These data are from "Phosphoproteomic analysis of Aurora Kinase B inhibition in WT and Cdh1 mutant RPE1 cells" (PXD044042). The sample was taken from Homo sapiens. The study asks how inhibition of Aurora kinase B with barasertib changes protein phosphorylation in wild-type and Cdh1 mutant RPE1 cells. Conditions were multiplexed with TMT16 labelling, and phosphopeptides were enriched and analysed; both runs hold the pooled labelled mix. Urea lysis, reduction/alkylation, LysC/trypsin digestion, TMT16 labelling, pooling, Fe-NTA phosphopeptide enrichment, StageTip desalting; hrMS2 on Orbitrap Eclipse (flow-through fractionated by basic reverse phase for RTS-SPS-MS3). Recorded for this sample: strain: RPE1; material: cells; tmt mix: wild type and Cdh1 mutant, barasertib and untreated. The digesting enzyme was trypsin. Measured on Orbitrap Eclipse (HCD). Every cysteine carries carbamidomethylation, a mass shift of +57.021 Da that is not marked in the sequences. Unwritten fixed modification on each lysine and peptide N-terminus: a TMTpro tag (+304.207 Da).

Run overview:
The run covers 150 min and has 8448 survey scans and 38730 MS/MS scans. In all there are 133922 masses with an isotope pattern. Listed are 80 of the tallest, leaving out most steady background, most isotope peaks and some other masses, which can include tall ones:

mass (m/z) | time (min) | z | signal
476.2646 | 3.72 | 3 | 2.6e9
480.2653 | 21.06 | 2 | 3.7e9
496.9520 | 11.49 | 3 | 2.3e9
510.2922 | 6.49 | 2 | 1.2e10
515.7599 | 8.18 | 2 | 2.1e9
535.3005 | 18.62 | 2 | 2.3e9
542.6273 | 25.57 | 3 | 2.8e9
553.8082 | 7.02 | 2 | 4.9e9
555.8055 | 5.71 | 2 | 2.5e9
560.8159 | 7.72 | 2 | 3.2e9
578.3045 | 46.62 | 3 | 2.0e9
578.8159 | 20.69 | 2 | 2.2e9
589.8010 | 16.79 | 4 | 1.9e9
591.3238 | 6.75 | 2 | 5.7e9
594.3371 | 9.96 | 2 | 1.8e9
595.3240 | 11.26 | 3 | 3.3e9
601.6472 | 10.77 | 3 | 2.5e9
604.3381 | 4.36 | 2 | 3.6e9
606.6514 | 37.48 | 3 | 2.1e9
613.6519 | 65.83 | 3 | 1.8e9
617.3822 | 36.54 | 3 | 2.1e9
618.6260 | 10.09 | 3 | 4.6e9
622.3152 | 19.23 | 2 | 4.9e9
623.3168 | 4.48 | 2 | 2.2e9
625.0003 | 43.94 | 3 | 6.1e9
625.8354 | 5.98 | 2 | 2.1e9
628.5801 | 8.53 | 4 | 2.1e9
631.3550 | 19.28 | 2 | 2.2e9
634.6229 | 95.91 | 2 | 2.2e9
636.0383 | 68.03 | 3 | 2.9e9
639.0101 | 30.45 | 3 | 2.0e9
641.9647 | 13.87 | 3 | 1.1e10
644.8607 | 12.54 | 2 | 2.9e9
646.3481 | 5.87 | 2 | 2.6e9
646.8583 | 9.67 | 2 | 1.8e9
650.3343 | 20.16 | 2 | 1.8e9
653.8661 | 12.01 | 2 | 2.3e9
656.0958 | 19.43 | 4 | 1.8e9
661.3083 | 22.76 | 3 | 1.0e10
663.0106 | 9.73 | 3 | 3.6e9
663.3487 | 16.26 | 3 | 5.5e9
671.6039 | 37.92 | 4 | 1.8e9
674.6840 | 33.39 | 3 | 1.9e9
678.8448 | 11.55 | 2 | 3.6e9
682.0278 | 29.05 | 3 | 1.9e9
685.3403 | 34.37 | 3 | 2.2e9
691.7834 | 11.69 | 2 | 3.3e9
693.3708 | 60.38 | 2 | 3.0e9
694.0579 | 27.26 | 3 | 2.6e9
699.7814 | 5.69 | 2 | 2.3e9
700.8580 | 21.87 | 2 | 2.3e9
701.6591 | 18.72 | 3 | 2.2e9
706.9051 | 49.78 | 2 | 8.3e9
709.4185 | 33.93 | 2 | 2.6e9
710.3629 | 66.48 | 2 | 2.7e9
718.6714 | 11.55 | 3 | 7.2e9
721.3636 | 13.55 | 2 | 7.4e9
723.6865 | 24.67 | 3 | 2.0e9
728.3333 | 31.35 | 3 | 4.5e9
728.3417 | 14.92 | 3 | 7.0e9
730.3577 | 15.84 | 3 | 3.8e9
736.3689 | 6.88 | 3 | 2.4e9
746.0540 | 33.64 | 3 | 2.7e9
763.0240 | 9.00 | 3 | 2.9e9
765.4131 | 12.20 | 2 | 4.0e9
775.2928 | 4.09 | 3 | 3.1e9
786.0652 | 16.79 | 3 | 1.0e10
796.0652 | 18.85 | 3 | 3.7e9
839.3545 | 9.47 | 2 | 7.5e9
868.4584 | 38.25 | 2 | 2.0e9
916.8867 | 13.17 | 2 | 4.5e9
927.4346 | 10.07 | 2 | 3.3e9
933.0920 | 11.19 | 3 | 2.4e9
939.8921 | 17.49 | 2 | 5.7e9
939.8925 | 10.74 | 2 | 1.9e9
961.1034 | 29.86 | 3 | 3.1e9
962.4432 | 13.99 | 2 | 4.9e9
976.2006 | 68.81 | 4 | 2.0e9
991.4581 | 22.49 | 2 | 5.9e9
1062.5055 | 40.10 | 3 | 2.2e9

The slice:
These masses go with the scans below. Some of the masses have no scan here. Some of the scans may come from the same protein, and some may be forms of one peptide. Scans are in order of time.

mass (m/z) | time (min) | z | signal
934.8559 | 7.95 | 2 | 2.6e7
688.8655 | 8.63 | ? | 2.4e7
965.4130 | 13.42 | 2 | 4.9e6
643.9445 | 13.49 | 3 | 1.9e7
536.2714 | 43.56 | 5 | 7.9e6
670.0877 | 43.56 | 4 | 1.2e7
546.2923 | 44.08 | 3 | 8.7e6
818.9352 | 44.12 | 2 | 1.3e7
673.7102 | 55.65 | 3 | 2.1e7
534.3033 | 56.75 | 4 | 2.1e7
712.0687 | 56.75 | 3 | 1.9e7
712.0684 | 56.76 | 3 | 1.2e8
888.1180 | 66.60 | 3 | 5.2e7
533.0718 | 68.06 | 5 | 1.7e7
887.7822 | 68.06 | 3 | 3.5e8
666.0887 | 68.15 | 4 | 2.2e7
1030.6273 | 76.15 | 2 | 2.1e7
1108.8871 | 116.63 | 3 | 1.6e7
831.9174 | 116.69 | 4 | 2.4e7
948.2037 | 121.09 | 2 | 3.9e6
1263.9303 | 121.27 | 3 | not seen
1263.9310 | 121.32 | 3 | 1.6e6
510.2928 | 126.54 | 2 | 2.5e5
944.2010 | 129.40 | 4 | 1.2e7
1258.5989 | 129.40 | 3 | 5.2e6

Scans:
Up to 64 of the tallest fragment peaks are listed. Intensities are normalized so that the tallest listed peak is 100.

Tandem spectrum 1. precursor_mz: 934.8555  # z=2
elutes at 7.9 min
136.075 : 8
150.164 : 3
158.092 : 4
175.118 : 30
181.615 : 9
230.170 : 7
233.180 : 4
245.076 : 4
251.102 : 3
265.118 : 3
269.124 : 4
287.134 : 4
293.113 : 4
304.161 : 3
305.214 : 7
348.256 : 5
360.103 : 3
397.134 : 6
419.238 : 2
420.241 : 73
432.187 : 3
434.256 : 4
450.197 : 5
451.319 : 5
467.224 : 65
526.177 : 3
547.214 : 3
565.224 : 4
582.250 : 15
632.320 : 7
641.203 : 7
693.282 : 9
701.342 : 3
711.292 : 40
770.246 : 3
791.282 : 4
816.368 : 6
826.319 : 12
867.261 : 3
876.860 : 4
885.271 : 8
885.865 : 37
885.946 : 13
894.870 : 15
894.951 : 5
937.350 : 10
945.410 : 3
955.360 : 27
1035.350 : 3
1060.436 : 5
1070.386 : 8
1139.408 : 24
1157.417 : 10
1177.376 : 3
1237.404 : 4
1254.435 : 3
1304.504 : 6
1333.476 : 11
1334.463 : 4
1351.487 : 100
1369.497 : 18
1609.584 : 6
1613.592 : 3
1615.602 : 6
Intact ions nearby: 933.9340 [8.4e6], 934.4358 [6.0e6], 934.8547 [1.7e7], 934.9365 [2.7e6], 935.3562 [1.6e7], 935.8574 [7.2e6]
Putative IDs:
1. DPDS(ph)DEDEDYER [99%]
Source protein: Splicing factor 45 (RBM17, Q96I25)
Peak identities: 136.075 is imm Y, 158.092 is y1-NH3, 175.118 is y1, 245.076 is DE internal, 265.118 is YE-CO internal, 287.134 is y2-NH3, 293.113 is YE internal, 304.161 is y2, 305.214 is whole tag, 360.103 is DED internal, 420.241 is b1, 450.197 is y3-NH3, 467.224 is y3, 565.224 is y4-NH3, 582.250 is y4, 632.320 is b3, 693.282 is y5-H2O, 701.342 is b4-H3PO4, 711.292 is y5, 816.368 is b5-H3PO4, 826.319 is y6, 885.865 is precursor-H3PO4^2, 937.350 is y7-H2O, 945.410 is b6-H3PO4, 955.360 is y7, 1060.436 is b7-H3PO4, 1070.386 is y8, 1139.408 is y9-H3PO4, 1254.435 is y10-H3PO4, 1304.504 is b9-H3PO4, 1351.487 is y11-H3PO4

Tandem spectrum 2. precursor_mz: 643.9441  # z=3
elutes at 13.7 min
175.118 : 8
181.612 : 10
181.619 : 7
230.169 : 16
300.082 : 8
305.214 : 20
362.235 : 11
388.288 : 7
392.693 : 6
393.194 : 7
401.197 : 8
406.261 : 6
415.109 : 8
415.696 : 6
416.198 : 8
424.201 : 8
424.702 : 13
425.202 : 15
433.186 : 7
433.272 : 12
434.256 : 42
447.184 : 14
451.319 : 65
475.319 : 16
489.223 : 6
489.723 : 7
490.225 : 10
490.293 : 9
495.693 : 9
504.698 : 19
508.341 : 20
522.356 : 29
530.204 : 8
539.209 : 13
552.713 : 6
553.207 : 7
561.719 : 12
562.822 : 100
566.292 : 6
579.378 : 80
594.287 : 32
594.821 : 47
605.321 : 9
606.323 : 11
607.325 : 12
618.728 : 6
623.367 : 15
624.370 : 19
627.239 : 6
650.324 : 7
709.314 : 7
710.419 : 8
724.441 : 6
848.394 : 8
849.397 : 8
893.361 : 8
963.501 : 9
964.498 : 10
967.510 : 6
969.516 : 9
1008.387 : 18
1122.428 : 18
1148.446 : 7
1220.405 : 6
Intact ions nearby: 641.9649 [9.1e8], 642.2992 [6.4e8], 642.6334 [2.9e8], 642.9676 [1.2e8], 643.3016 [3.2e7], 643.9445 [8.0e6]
Putative IDs:
1. ECDS(ph)DDNMGAK [99%]
Source protein: E3 SUMO-protein ligase ZNF451 (ZNF451, Q9Y4E5)
Peak identities: 305.214 is whole tag, 406.261 is a1, 434.256 is b1, 451.319 is y1, 522.356 is y2, 566.292 is a2, 579.378 is y3, 594.287 is b2, 709.314 is b3, 710.419 is y4, 893.361 is b5-H3PO4, 1008.387 is b6-H3PO4, 1122.428 is b7-H3PO4, 1220.405 is b7

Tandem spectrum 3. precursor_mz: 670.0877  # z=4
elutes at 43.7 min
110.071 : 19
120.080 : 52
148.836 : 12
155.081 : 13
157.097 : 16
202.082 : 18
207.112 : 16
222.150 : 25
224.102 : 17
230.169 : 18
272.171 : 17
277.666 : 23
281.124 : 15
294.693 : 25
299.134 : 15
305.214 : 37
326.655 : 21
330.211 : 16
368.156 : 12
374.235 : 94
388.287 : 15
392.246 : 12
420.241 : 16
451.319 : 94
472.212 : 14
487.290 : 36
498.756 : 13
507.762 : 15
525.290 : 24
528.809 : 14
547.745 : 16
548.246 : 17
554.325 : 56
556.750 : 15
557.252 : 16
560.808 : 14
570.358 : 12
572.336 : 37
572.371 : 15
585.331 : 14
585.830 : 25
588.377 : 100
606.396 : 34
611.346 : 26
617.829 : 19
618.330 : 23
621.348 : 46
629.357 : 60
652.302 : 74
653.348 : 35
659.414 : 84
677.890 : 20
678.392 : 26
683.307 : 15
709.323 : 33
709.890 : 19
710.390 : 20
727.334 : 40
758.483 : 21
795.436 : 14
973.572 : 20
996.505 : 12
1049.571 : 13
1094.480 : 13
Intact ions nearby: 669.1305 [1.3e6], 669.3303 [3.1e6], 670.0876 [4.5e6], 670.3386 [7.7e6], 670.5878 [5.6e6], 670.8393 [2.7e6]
Putative IDs:
1. S(ph)PTGPSNSFLANM(ox)GGTVAHK [99%]
Source protein: Splicing factor 45 (RBM17, Q96I25)
Peak identities: 110.071 is imm H, 120.080 is imm F, 155.081 is GP internal, 202.082 is SN internal, 281.124 is PSN-H2O internal, 294.693 is y2^2, 299.134 is PSN internal, 305.214 is whole tag, 330.211 is y3^2, 451.319 is y1, 472.212 is b1, 487.290 is y7^2, 528.809 is y8-CH4SO^2, 560.808 is y8^2, 572.336 is b3-H3PO4, 585.830 is y9-CH4SO^2, 588.377 is y2, 617.829 is y9^2, 618.330 is y9^2 13C, 621.348 is y10-CH4SO^2, 629.357 is b4-H3PO4, 652.302 is b3-H2O, 653.348 is y10^2, 659.414 is y3, 677.890 is y11-CH4SO^2, 678.392 is y11-CH4SO^2 13C, 709.323 is b4-H2O, 709.890 is y11^2, 710.390 is y11^2 13C, 727.334 is b4, 758.483 is y4, 973.572 is y7, 1094.480 is b8-H2O

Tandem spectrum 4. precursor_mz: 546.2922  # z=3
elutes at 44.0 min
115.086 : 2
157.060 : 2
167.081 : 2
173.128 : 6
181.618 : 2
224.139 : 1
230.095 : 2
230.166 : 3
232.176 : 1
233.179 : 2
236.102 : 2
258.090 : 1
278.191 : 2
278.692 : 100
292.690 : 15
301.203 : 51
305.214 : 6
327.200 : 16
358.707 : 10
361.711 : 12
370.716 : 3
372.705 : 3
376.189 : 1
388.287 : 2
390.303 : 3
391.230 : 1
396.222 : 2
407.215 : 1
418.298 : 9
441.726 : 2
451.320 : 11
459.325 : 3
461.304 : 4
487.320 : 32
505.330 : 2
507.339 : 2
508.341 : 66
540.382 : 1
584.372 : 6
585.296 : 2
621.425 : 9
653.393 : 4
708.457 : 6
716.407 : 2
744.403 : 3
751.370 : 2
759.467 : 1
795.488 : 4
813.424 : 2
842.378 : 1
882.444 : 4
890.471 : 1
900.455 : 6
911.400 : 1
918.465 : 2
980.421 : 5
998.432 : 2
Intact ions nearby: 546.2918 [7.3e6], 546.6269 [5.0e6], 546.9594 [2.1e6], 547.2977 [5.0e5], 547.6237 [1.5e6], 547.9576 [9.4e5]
Putative IDs:
1. LS(ph)PCSSIGK [99%]
Source protein: Isoform 4 of Rap guanine nucleotide exchange factor 1 (RAPGEF1, Q13905-4) (or a close relative)
Peak identities: 305.214 is whole tag, 390.303 is a1, 418.298 is b1, 451.320 is y1, 487.320 is b2-H3PO4, 508.341 is y2, 584.372 is b3-H3PO4, 585.296 is b2, 621.425 is y3, 708.457 is y4, 744.403 is b4-H3PO4, 795.488 is y5, 842.378 is b4, 911.400 is b5-H2O, 918.465 is b6-H3PO4, 998.432 is b6-H2O

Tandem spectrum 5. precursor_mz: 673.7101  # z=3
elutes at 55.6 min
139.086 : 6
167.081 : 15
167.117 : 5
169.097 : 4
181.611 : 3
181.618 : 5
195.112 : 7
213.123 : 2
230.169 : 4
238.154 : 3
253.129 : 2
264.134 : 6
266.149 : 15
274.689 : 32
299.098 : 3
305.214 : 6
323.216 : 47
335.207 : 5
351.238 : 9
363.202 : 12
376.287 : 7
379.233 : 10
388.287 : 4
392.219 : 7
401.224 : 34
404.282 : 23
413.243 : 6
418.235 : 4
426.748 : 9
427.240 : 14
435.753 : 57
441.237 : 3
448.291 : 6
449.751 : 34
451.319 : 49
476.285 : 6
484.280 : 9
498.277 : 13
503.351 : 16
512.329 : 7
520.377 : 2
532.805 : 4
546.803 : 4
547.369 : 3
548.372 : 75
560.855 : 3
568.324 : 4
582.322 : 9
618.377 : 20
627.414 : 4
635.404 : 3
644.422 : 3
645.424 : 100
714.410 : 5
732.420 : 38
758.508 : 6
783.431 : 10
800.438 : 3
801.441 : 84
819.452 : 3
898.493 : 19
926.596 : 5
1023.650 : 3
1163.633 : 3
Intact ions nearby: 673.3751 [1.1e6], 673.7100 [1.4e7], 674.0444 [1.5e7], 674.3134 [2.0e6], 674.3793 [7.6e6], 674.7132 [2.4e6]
Putative IDs:
1. VVDNS(ph)PPPALPPK [99%]
Source protein: Isoform 4 of Rap guanine nucleotide exchange factor 1 (RAPGEF1, Q13905-4) (or a close relative)
Peak identities: 167.117 is PP-CO internal, 169.097 is PA internal, 195.112 is PP internal, 266.149 is PPA internal, 274.689 is y2^2, 305.214 is whole tag, 323.216 is y3^2, 363.202 is PPPA internal, 376.287 is a1, 379.233 is PPAL internal, 404.282 is b1, 451.319 is y1, 476.285 is PPPAL internal, 503.351 is b2, 512.329 is y7^2, 548.372 is y2, 560.855 is y8^2, 618.377 is b3, 627.414 is y3-H2O, 645.424 is y3, 714.410 is b4-H2O, 732.420 is b4, 758.508 is y4, 801.441 is b5-H3PO4, 898.493 is b6-H3PO4, 926.596 is y6, 1023.650 is y7, 1163.633 is b9-H3PO4

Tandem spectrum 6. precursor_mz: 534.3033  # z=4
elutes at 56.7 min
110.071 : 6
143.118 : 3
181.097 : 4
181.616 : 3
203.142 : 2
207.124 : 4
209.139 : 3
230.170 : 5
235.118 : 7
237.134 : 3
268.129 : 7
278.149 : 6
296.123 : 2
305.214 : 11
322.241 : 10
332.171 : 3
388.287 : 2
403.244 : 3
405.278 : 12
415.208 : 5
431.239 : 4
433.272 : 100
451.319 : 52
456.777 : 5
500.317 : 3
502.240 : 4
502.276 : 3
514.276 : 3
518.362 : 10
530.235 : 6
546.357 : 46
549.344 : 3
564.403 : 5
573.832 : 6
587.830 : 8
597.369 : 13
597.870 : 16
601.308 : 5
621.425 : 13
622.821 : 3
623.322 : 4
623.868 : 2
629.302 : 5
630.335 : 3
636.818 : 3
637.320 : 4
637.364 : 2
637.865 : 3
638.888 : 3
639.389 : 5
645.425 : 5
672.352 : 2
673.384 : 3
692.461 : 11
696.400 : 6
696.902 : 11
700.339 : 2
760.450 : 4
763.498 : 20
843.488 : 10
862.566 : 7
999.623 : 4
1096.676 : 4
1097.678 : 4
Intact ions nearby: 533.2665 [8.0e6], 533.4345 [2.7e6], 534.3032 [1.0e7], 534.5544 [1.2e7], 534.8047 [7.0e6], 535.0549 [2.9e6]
Putative IDs:
1. QIVDT(ph)PPHVAAGLK [99%]
Source protein: Splicing factor 45 (RBM17, Q96I25)
Peak identities: 110.071 is imm H, 207.124 is PH-CO internal, 209.139 is HV-CO internal, 235.118 is PH internal, 237.134 is HV internal, 305.214 is whole tag, 332.171 is PPH internal, 405.278 is a1, 431.239 is PPHV internal, 433.272 is b1, 451.319 is y1, 500.317 is y7^2, 502.276 is PPHVA internal, 518.362 is a2, 546.357 is b2, 564.403 is y2, 587.830 is b8-H3PO4^2, 597.369 is y9^2, 597.870 is y9^2 13C, 621.425 is y3, 636.818 is b8^2, 637.320 is b8^2 13C, 637.364 is b9-H3PO4^2, 637.865 is b9-H3PO4^2 13C, 638.888 is y10-H3PO4^2, 639.389 is y10-H3PO4^2 13C, 645.425 is b3, 692.461 is y4, 696.400 is y11-H3PO4^2, 760.450 is b4, 763.498 is y5, 843.488 is b5-H3PO4, 862.566 is y6, 999.623 is y7, 1096.676 is y8, 1097.678 is y8 13C

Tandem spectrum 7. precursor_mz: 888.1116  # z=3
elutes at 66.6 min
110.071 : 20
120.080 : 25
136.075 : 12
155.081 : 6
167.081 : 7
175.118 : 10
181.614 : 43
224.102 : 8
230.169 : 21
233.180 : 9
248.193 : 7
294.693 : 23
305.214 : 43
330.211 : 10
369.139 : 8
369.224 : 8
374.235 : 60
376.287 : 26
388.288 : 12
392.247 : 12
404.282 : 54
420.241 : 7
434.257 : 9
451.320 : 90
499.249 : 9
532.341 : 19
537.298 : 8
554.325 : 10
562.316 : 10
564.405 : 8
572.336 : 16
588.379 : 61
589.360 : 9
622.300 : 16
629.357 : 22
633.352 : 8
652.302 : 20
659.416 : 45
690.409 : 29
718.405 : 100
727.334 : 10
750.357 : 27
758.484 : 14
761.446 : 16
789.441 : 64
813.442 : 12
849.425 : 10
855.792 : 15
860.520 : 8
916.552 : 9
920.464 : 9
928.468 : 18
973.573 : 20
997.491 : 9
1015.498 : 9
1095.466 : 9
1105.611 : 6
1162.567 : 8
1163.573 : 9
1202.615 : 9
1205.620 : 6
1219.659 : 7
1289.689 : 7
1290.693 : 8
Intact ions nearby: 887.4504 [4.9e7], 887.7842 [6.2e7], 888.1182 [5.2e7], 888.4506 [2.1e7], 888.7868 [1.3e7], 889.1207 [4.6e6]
Relative to scan 3, the neutral mass is about 15.01 Da lighter. The peaks in common include that scan's y1, y2, y2^2, y3, y3^2, y4 and y7.
Putative IDs:
1. SPTGPS(ph)N(deam)SFLANMGGTVAHK [90%]
Source protein: Splicing factor 45 (RBM17, Q96I25)
Peak identities: 110.071 is imm H, 120.080 is imm F, 294.693 is y2^2, 305.214 is whole tag, 330.211 is y3^2, 392.247 is b1, 451.320 is y1, 572.336 is b3-H2O, 588.379 is y2, 629.357 is b4-H2O, 659.416 is y3, 758.484 is y4, 813.442 is b6-H3PO4, 916.552 is y6, 928.468 is b7-H3PO4, 973.573 is y7, 1015.498 is b8-H3PO4, 1095.466 is b8-H2O, 1162.567 is b9-H3PO4, 1163.573 is b9-H3PO4 13C, 1289.689 is y10, 1290.693 is y10 13C

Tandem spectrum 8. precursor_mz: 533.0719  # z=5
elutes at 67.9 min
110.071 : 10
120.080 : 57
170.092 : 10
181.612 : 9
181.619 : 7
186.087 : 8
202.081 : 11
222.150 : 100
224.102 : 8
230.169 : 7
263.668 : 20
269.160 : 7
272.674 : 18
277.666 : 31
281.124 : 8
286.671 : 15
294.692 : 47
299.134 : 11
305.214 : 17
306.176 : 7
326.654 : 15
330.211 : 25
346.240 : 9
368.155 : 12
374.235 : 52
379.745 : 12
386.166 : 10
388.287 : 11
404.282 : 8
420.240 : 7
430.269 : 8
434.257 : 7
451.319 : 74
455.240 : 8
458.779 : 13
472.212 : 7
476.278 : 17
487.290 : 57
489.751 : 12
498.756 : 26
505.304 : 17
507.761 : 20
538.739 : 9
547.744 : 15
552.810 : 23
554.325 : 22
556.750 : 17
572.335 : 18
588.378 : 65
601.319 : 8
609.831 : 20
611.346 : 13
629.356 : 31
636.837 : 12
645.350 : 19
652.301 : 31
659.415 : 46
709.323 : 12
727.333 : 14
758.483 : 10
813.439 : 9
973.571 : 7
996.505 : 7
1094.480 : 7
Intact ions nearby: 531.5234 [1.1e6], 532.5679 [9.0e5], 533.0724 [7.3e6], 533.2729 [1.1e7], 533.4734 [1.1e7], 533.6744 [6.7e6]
Against scan 7, the neutral mass is about 0.99 Da lighter. Shared peaks include scan 7's y1, y2, y2^2, y3, y3^2, y4 and y7.
Putative IDs:
1. S(ph)PTGPSNSFLANMGGTVAHK [99%]
Source protein: Splicing factor 45 (RBM17, Q96I25)
Peak identities: 110.071 is imm H, 120.080 is imm F, 186.087 is AN internal, 202.081 is SN internal, 281.124 is PSN-H2O internal, 294.692 is y2^2, 299.134 is PSN internal, 305.214 is whole tag, 330.211 is y3^2, 379.745 is y4^2, 386.166 is PSNS internal, 430.269 is y5^2, 451.319 is y1, 458.779 is y6^2, 472.212 is b1, 487.290 is y7^2, 552.810 is y8^2, 572.335 is b3-H3PO4, 588.378 is y2, 601.319 is y9-NH3^2, 609.831 is y9^2, 629.356 is b4-H3PO4, 636.837 is y10-NH3^2, 645.350 is y10^2, 652.301 is b3-H2O, 659.415 is y3, 709.323 is b4-H2O, 727.333 is b4, 758.483 is y4, 813.439 is b6-H3PO4, 973.571 is y7, 1094.480 is b8-H2O

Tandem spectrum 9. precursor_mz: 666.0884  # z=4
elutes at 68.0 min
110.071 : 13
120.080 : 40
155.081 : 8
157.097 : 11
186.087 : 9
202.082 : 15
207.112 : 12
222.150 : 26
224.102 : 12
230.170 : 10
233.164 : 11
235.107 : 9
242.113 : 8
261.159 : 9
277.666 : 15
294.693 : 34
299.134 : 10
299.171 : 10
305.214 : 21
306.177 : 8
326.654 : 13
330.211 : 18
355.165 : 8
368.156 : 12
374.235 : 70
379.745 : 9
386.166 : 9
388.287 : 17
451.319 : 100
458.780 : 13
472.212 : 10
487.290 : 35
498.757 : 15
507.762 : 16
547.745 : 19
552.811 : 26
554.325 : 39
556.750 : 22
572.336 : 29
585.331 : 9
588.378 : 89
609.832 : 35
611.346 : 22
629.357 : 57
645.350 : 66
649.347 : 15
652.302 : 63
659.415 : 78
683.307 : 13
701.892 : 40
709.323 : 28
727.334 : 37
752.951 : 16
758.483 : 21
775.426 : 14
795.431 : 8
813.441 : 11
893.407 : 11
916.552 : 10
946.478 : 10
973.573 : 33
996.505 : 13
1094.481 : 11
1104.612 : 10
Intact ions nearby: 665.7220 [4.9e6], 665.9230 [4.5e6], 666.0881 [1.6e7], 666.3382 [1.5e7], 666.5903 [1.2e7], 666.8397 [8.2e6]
Same neutral mass as scan 8, at another charge and at about the same time. Recurring here: scan 8's y4, y4^2, y6^2, y7, y7^2, y8^2, y9^2 and y10^2.
Putative IDs:
1. S(ph)PTGPSNSFLANMGGTVAHK [99%]
Source protein: Splicing factor 45 (RBM17, Q96I25)
Peak identities: 110.071 is imm H, 120.080 is imm F, 155.081 is GP internal, 186.087 is AN internal, 202.082 is SN internal, 207.112 is SF-CO internal, 224.102 is GPS-H2O internal, 233.164 is FL-CO internal, 235.107 is SF internal, 242.113 is GPS internal, 261.159 is FL internal, 294.693 is y2^2, 299.134 is PSN internal, 299.171 is LAN internal, 305.214 is whole tag, 330.211 is y3^2, 379.745 is y4^2, 386.166 is PSNS internal, 451.319 is y1, 458.780 is y6^2, 472.212 is b1, 487.290 is y7^2, 552.811 is y8^2, 572.336 is b3-H3PO4, 588.378 is y2, 609.832 is y9^2, 629.357 is b4-H3PO4, 645.350 is y10^2, 652.302 is b3-H2O, 659.415 is y3, 701.892 is y11^2, 709.323 is b4-H2O, 727.334 is b4, 758.483 is y4, 775.426 is y12^2, 813.441 is b6-H3PO4, 893.407 is b6-H2O, 916.552 is y6, 973.573 is y7, 1094.481 is b8-H2O, 1104.612 is y8

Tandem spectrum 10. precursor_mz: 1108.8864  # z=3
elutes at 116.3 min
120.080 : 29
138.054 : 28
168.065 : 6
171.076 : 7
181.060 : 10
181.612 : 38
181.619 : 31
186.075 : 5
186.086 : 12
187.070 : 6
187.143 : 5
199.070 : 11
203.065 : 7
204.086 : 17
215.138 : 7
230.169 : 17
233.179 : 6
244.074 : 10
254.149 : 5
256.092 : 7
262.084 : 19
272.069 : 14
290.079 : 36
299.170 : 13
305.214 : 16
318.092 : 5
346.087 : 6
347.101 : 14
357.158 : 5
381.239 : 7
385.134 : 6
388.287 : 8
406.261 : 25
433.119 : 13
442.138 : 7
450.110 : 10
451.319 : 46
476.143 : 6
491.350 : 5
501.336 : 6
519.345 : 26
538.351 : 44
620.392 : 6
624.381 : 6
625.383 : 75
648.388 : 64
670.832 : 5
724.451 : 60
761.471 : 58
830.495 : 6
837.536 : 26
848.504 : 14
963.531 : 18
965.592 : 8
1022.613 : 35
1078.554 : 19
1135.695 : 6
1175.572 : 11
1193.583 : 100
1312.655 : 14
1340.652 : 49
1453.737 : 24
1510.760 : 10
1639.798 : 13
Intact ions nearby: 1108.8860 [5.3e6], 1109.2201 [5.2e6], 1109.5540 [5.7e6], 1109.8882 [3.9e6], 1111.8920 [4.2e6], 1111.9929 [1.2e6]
Putative IDs:
1. TIELSDDDFLGECECTLGQIVSSK [99%]
Source protein: Copine-3 (CPNE3, O75131)
Peak identities: 120.080 is imm F, 186.086 is GQ internal, 187.070 is GE internal, 187.143 is TL-CO internal, 203.065 is SD internal, 215.138 is TL internal, 244.074 is CT-H2O internal, 262.084 is CT internal, 272.069 is EC-H2O internal, 290.079 is EC internal, 299.170 is LGQ internal, 305.214 is whole tag, 318.092 is SDD internal, 346.087 is DDD internal, 347.101 is GEC internal, 406.261 is b1, 433.119 is SDDD internal, 450.110 is CEC internal, 451.319 is y1, 476.143 is GECE internal, 491.350 is a2, 501.336 is b2-H2O, 519.345 is b2, 538.351 is y2, 620.392 is a3, 625.383 is y3, 648.388 is b3, 724.451 is y4, 761.471 is b4, 830.495 is b5-H2O, 837.536 is y5, 848.504 is b5, 963.531 is b6, 965.592 is y6, 1022.613 is y7, 1078.554 is b7, 1135.695 is y8, 1175.572 is b8-H2O, 1193.583 is b8, 1312.655 is a9, 1340.652 is b9, 1453.737 is b10, 1510.760 is b11, 1639.798 is b12

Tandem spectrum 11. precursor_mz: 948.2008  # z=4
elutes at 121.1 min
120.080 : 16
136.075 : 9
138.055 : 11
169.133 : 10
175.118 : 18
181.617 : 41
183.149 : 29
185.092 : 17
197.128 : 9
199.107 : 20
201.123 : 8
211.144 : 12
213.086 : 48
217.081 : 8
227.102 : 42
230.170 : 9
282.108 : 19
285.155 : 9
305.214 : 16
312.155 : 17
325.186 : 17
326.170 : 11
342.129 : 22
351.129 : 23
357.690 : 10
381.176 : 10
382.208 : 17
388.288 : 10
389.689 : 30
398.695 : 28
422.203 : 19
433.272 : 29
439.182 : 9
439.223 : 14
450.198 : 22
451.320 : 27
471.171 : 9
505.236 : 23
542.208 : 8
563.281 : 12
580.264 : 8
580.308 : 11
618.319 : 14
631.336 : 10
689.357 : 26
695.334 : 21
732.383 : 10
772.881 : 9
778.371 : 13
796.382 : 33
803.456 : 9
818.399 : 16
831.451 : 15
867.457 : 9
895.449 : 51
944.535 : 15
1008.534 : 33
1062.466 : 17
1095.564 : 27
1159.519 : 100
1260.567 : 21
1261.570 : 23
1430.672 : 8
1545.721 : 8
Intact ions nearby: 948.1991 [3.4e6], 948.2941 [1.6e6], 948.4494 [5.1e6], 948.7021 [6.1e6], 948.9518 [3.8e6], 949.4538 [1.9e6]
Putative IDs:
1. QM(ox)DTVLSSS(ph)PDVLFDPINGLTPDEEALSNER [75%]
2. QM(ox)DTVLSS(ph)SPDVLFDPINGLTPDEEALSNER [25%]
These differ only in where the modification sits.
Source protein: NEDD4-binding protein 1 (N4BP1, O75113)
Peak identities, assuming the first: 120.080 is imm F, 175.118 is y1, 183.149 is PI-CO internal, 185.092 is PD-CO internal, 199.107 is TP internal, 201.123 is TV internal, 211.144 is PI internal, 213.086 is PD internal, 217.081 is DT internal, 285.155 is ING internal, 305.214 is whole tag, 312.155 is PDV internal, 325.186 is PIN internal, 326.170 is DPI internal, 342.129 is PDE internal, 382.208 is PING internal, 433.272 is b1, 471.171 is PDEE internal, 505.236 is y4, 542.208 is PDEEA internal, 563.281 is b2-NH3, 580.264 is y10^2, 580.308 is b2, 618.319 is y5, 631.336 is b3-CH4SO, 689.357 is y6, 695.334 is b3, 732.383 is b4-CH4SO, 778.371 is b4-H2O, 796.382 is b4, 818.399 is y7, 831.451 is b5-CH4SO, 867.457 is a5, 895.449 is b5, 944.535 is b6-CH4SO, 1008.534 is b6, 1062.466 is y9, 1095.564 is b7, 1159.519 is y10, 1260.567 is y11, 1261.570 is y11 13C, 1430.672 is y13

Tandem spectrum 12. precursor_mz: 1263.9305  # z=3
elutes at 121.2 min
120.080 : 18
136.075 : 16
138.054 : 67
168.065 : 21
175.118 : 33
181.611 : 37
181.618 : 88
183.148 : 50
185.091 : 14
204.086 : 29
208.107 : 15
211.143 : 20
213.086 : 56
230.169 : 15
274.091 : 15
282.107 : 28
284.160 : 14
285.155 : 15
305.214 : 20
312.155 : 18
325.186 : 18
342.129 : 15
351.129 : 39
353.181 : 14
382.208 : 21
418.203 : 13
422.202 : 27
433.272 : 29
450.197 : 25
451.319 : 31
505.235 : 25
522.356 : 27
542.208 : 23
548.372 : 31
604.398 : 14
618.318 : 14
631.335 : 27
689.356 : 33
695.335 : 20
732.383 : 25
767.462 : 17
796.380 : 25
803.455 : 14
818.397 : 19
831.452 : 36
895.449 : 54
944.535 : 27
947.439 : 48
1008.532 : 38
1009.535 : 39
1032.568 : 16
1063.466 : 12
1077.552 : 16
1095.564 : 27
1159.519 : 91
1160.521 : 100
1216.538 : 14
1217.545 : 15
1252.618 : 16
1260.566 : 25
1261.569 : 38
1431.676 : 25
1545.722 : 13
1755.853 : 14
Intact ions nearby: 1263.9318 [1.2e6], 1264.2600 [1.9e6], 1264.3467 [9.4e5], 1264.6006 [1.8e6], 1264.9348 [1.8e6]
Putative IDs:
1. QM(ox)DTVLSSS(ph)PDVLFDPINGLTPDEEALSNER [75%]
2. QM(ox)DTVLSS(ph)SPDVLFDPINGLTPDEEALSNER [25%]
These differ only in where the modification sits.
Source protein: NEDD4-binding protein 1 (N4BP1, O75113)
Peak identities, assuming the first: 120.080 is imm F, 175.118 is y1, 285.155 is ING internal, 305.214 is whole tag, 312.155 is PDV internal, 325.186 is PIN internal, 342.129 is PDE internal, 382.208 is PING internal, 418.203 is y3, 433.272 is b1, 505.235 is y4, 542.208 is PDEEA internal, 618.318 is y5, 631.335 is b3-CH4SO, 689.356 is y6, 695.335 is b3, 732.383 is b4-CH4SO, 796.380 is b4, 818.397 is y7, 831.452 is b5-CH4SO, 895.449 is b5, 944.535 is b6-CH4SO, 947.439 is y8, 1008.532 is b6, 1009.535 is b6 13C, 1077.552 is b7-H2O, 1095.564 is b7, 1159.519 is y10, 1160.521 is y10 13C, 1260.566 is y11, 1261.569 is y11 13C

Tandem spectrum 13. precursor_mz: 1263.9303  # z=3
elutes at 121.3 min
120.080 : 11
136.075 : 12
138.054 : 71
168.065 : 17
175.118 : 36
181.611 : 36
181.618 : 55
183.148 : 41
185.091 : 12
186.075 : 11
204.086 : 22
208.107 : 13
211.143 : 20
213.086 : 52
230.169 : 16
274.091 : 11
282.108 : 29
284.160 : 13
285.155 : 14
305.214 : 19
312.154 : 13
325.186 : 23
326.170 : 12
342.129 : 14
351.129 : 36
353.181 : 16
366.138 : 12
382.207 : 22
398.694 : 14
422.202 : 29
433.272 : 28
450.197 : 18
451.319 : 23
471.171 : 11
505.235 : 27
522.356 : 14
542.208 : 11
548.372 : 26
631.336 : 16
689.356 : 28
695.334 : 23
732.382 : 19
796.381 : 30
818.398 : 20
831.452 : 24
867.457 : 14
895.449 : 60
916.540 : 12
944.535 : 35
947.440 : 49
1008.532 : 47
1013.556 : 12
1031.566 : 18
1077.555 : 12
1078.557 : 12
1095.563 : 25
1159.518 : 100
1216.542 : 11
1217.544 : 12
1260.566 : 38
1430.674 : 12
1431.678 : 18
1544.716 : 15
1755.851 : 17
Putative IDs:
1. QM(ox)DTVLSSS(ph)PDVLFDPINGLTPDEEALSNER [70%]
2. QM(ox)DTVLSS(ph)SPDVLFDPINGLTPDEEALSNER [25%]
These differ only in where the modification sits.
Source protein: NEDD4-binding protein 1 (N4BP1, O75113)
Peak identities, assuming the first: 120.080 is imm F, 175.118 is y1, 285.155 is ING internal, 305.214 is whole tag, 312.154 is PDV internal, 325.186 is PIN internal, 326.170 is DPI internal, 342.129 is PDE internal, 382.207 is PING internal, 433.272 is b1, 471.171 is PDEE internal, 505.235 is y4, 542.208 is PDEEA internal, 631.336 is b3-CH4SO, 689.356 is y6, 695.334 is b3, 732.382 is b4-CH4SO, 796.381 is b4, 818.398 is y7, 831.452 is b5-CH4SO, 867.457 is a5, 895.449 is b5, 944.535 is b6-CH4SO, 947.440 is y8, 1008.532 is b6, 1031.566 is b7-CH4SO, 1077.555 is b7-H2O, 1078.557 is b7-H2O 13C, 1095.563 is b7, 1159.518 is y10, 1260.566 is y11, 1430.674 is y13, 1431.678 is y13 13C, 1544.716 is y14

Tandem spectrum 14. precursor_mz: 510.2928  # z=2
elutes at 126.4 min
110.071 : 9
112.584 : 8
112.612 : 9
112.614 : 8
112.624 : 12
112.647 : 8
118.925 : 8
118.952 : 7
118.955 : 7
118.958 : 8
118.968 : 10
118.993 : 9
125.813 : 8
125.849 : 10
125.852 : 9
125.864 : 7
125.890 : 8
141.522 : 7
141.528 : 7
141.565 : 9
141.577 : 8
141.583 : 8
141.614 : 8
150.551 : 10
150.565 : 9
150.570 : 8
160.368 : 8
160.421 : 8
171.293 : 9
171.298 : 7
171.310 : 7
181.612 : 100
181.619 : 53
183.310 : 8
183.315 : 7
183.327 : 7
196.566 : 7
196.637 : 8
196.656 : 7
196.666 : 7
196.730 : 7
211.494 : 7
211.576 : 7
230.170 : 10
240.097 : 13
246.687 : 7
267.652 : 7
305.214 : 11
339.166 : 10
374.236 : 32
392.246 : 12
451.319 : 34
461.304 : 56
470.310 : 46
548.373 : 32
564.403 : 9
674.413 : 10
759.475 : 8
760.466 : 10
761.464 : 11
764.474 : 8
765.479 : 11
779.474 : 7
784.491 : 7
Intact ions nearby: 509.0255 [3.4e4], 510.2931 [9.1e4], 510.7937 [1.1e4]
Putative IDs: no peptide assigned

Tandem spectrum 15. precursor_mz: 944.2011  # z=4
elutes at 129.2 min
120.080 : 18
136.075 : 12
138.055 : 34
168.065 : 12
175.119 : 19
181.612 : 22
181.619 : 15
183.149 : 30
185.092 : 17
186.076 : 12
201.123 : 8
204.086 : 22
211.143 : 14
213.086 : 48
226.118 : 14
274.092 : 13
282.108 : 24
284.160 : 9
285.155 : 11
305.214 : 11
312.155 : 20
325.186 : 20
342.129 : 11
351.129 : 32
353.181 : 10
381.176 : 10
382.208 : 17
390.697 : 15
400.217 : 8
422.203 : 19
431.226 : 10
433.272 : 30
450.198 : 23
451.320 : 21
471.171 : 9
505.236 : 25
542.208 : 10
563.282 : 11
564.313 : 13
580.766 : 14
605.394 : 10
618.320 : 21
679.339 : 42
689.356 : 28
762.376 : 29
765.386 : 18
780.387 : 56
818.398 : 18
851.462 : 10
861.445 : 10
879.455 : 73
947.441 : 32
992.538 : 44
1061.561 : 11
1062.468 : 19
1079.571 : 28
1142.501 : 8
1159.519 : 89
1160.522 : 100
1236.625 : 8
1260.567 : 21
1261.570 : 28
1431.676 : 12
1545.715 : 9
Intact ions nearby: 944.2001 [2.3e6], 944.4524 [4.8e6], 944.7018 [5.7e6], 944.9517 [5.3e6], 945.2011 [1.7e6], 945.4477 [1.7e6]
Putative IDs:
1. QMDTVLSSS(ph)PDVLFDPINGLTPDEEALSNER [75%]
2. QMDTVLSS(ph)SPDVLFDPINGLTPDEEALSNER [20%]
These differ only in where the modification sits.
Source protein: NEDD4-binding protein 1 (N4BP1, O75113)
Peak identities, assuming the first: 120.080 is imm F, 175.119 is y1, 183.149 is PI-CO internal, 185.092 is PD-CO internal, 201.123 is TV internal, 211.143 is PI internal, 213.086 is PD internal, 285.155 is ING internal, 305.214 is whole tag, 312.155 is PDV internal, 325.186 is PIN internal, 342.129 is PDE internal, 382.208 is PING internal, 433.272 is b1, 471.171 is PDEE internal, 505.236 is y4, 542.208 is PDEEA internal, 564.313 is b2, 618.320 is y5, 679.339 is b3, 689.356 is y6, 762.376 is b4-H2O, 780.387 is b4, 818.398 is y7, 851.462 is a5, 861.445 is b5-H2O, 879.455 is b5, 947.441 is y8, 992.538 is b6, 1061.561 is b7-H2O, 1062.468 is y9, 1079.571 is b7, 1142.501 is y10-NH3, 1159.519 is y10, 1160.522 is y10 13C, 1260.567 is y11, 1261.570 is y11 13C

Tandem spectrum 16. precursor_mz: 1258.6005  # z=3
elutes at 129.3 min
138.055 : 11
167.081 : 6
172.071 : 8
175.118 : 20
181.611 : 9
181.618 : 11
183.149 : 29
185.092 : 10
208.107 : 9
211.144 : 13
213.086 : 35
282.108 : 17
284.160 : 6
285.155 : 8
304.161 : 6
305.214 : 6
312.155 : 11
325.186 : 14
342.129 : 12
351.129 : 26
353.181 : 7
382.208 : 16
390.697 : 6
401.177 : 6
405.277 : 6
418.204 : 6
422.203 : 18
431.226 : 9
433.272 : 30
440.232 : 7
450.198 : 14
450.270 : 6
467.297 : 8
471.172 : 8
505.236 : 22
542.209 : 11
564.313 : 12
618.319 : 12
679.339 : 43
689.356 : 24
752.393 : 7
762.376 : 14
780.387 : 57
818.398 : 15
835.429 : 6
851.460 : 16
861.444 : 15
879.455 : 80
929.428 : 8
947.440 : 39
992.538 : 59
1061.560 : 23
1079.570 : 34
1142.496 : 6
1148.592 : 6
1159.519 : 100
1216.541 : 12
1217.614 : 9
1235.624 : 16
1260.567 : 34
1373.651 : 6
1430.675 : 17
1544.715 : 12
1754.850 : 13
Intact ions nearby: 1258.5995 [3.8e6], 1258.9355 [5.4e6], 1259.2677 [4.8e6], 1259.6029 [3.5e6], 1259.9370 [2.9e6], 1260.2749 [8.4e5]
Putative IDs:
1. QMDTVLSSS(ph)PDVLFDPINGLTPDEEALSNER [70%]
2. QMDTVLSS(ph)SPDVLFDPINGLTPDEEALSNER [25%]
These differ only in where the modification sits.
Source protein: NEDD4-binding protein 1 (N4BP1, O75113)
Peak identities, assuming the first: 172.071 is NG internal, 175.118 is y1, 183.149 is PI-CO internal, 185.092 is PD-CO internal, 211.144 is PI internal, 213.086 is PD internal, 285.155 is ING internal, 304.161 is y2, 305.214 is whole tag, 312.155 is PDV internal, 325.186 is PIN internal, 342.129 is PDE internal, 382.208 is PING internal, 401.177 is y3-NH3, 405.277 is a1, 418.204 is y3, 433.272 is b1, 471.172 is PDEE internal, 505.236 is y4, 542.209 is PDEEA internal, 564.313 is b2, 618.319 is y5, 679.339 is b3, 689.356 is y6, 752.393 is a4, 762.376 is b4-H2O, 780.387 is b4, 818.398 is y7, 851.460 is a5, 861.444 is b5-H2O, 879.455 is b5, 929.428 is y8-H2O, 947.440 is y8, 992.538 is b6, 1061.560 is b7-H2O, 1079.570 is b7, 1142.496 is y10-NH3, 1148.592 is b8-H2O, 1159.519 is y10, 1235.624 is b9-H3PO4, 1260.567 is y11, 1373.651 is y12, 1544.715 is y14, 1754.850 is y16

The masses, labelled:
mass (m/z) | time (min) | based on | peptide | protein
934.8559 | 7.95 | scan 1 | DPDS(ph)DEDEDYER | RBM17
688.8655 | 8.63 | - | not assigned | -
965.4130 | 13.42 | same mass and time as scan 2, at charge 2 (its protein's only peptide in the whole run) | ECDS(ph)DDNMGAK | ZNF451 (rests on one peptide)
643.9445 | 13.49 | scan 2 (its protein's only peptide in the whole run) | ECDS(ph)DDNMGAK | ZNF451 (rests on one peptide)
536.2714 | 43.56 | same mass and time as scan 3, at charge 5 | S(ph)PTGPSNSFLANM(ox)GGTVAHK | RBM17
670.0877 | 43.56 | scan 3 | S(ph)PTGPSNSFLANM(ox)GGTVAHK | RBM17
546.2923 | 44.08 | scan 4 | LS(ph)PCSSIGK | RAPGEF1 (or a close relative)
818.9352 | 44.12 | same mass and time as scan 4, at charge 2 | LS(ph)PCSSIGK | RAPGEF1 (or a close relative)
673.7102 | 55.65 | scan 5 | VVDNS(ph)PPPALPPK | RAPGEF1 (or a close relative)
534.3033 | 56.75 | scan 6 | QIVDT(ph)PPHVAAGLK | RBM17
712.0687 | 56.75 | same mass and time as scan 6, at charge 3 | QIVDT(ph)PPHVAAGLK | RBM17
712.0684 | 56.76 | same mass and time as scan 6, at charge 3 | QIVDT(ph)PPHVAAGLK | RBM17
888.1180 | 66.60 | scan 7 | SPTGPS(ph)N(deam)SFLANMGGTVAHK | RBM17
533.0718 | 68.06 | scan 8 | S(ph)PTGPSNSFLANMGGTVAHK | RBM17
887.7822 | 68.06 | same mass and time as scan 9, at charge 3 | S(ph)PTGPSNSFLANMGGTVAHK | RBM17
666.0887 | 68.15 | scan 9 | S(ph)PTGPSNSFLANMGGTVAHK | RBM17
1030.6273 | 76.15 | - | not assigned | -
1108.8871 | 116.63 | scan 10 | TIELSDDDFLGECECTLGQIVSSK | CPNE3
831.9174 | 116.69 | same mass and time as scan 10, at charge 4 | TIELSDDDFLGECECTLGQIVSSK | CPNE3
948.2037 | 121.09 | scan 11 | QM(ox)DTVLSSS(ph)PDVLFDPINGLTPDEEALSNER (site uncertain) | N4BP1
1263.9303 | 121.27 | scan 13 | QM(ox)DTVLSSS(ph)PDVLFDPINGLTPDEEALSNER (site uncertain) | N4BP1
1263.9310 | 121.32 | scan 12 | QM(ox)DTVLSSS(ph)PDVLFDPINGLTPDEEALSNER (site uncertain) | N4BP1
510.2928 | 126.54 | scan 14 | not assigned | -
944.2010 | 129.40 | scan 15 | QMDTVLSSS(ph)PDVLFDPINGLTPDEEALSNER (site uncertain) | N4BP1
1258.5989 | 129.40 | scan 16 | QMDTVLSSS(ph)PDVLFDPINGLTPDEEALSNER (site uncertain) | N4BP1

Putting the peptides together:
- Scans 1, 3, 6, 7, 8 and 9: 3 peptides of Splicing factor 45 (RBM17, Q96I25). These scans cover residues 67-80, 152-163 and 222-241 of its 401 residues.
- Scans 4 and 5: 2 peptides of Isoform 4 of Rap guanine nucleotide exchange factor 1 (RAPGEF1, Q13905-4). These scans cover residues 294-306 and 365-373 of its 1094 residues. Each could also come from a close relative.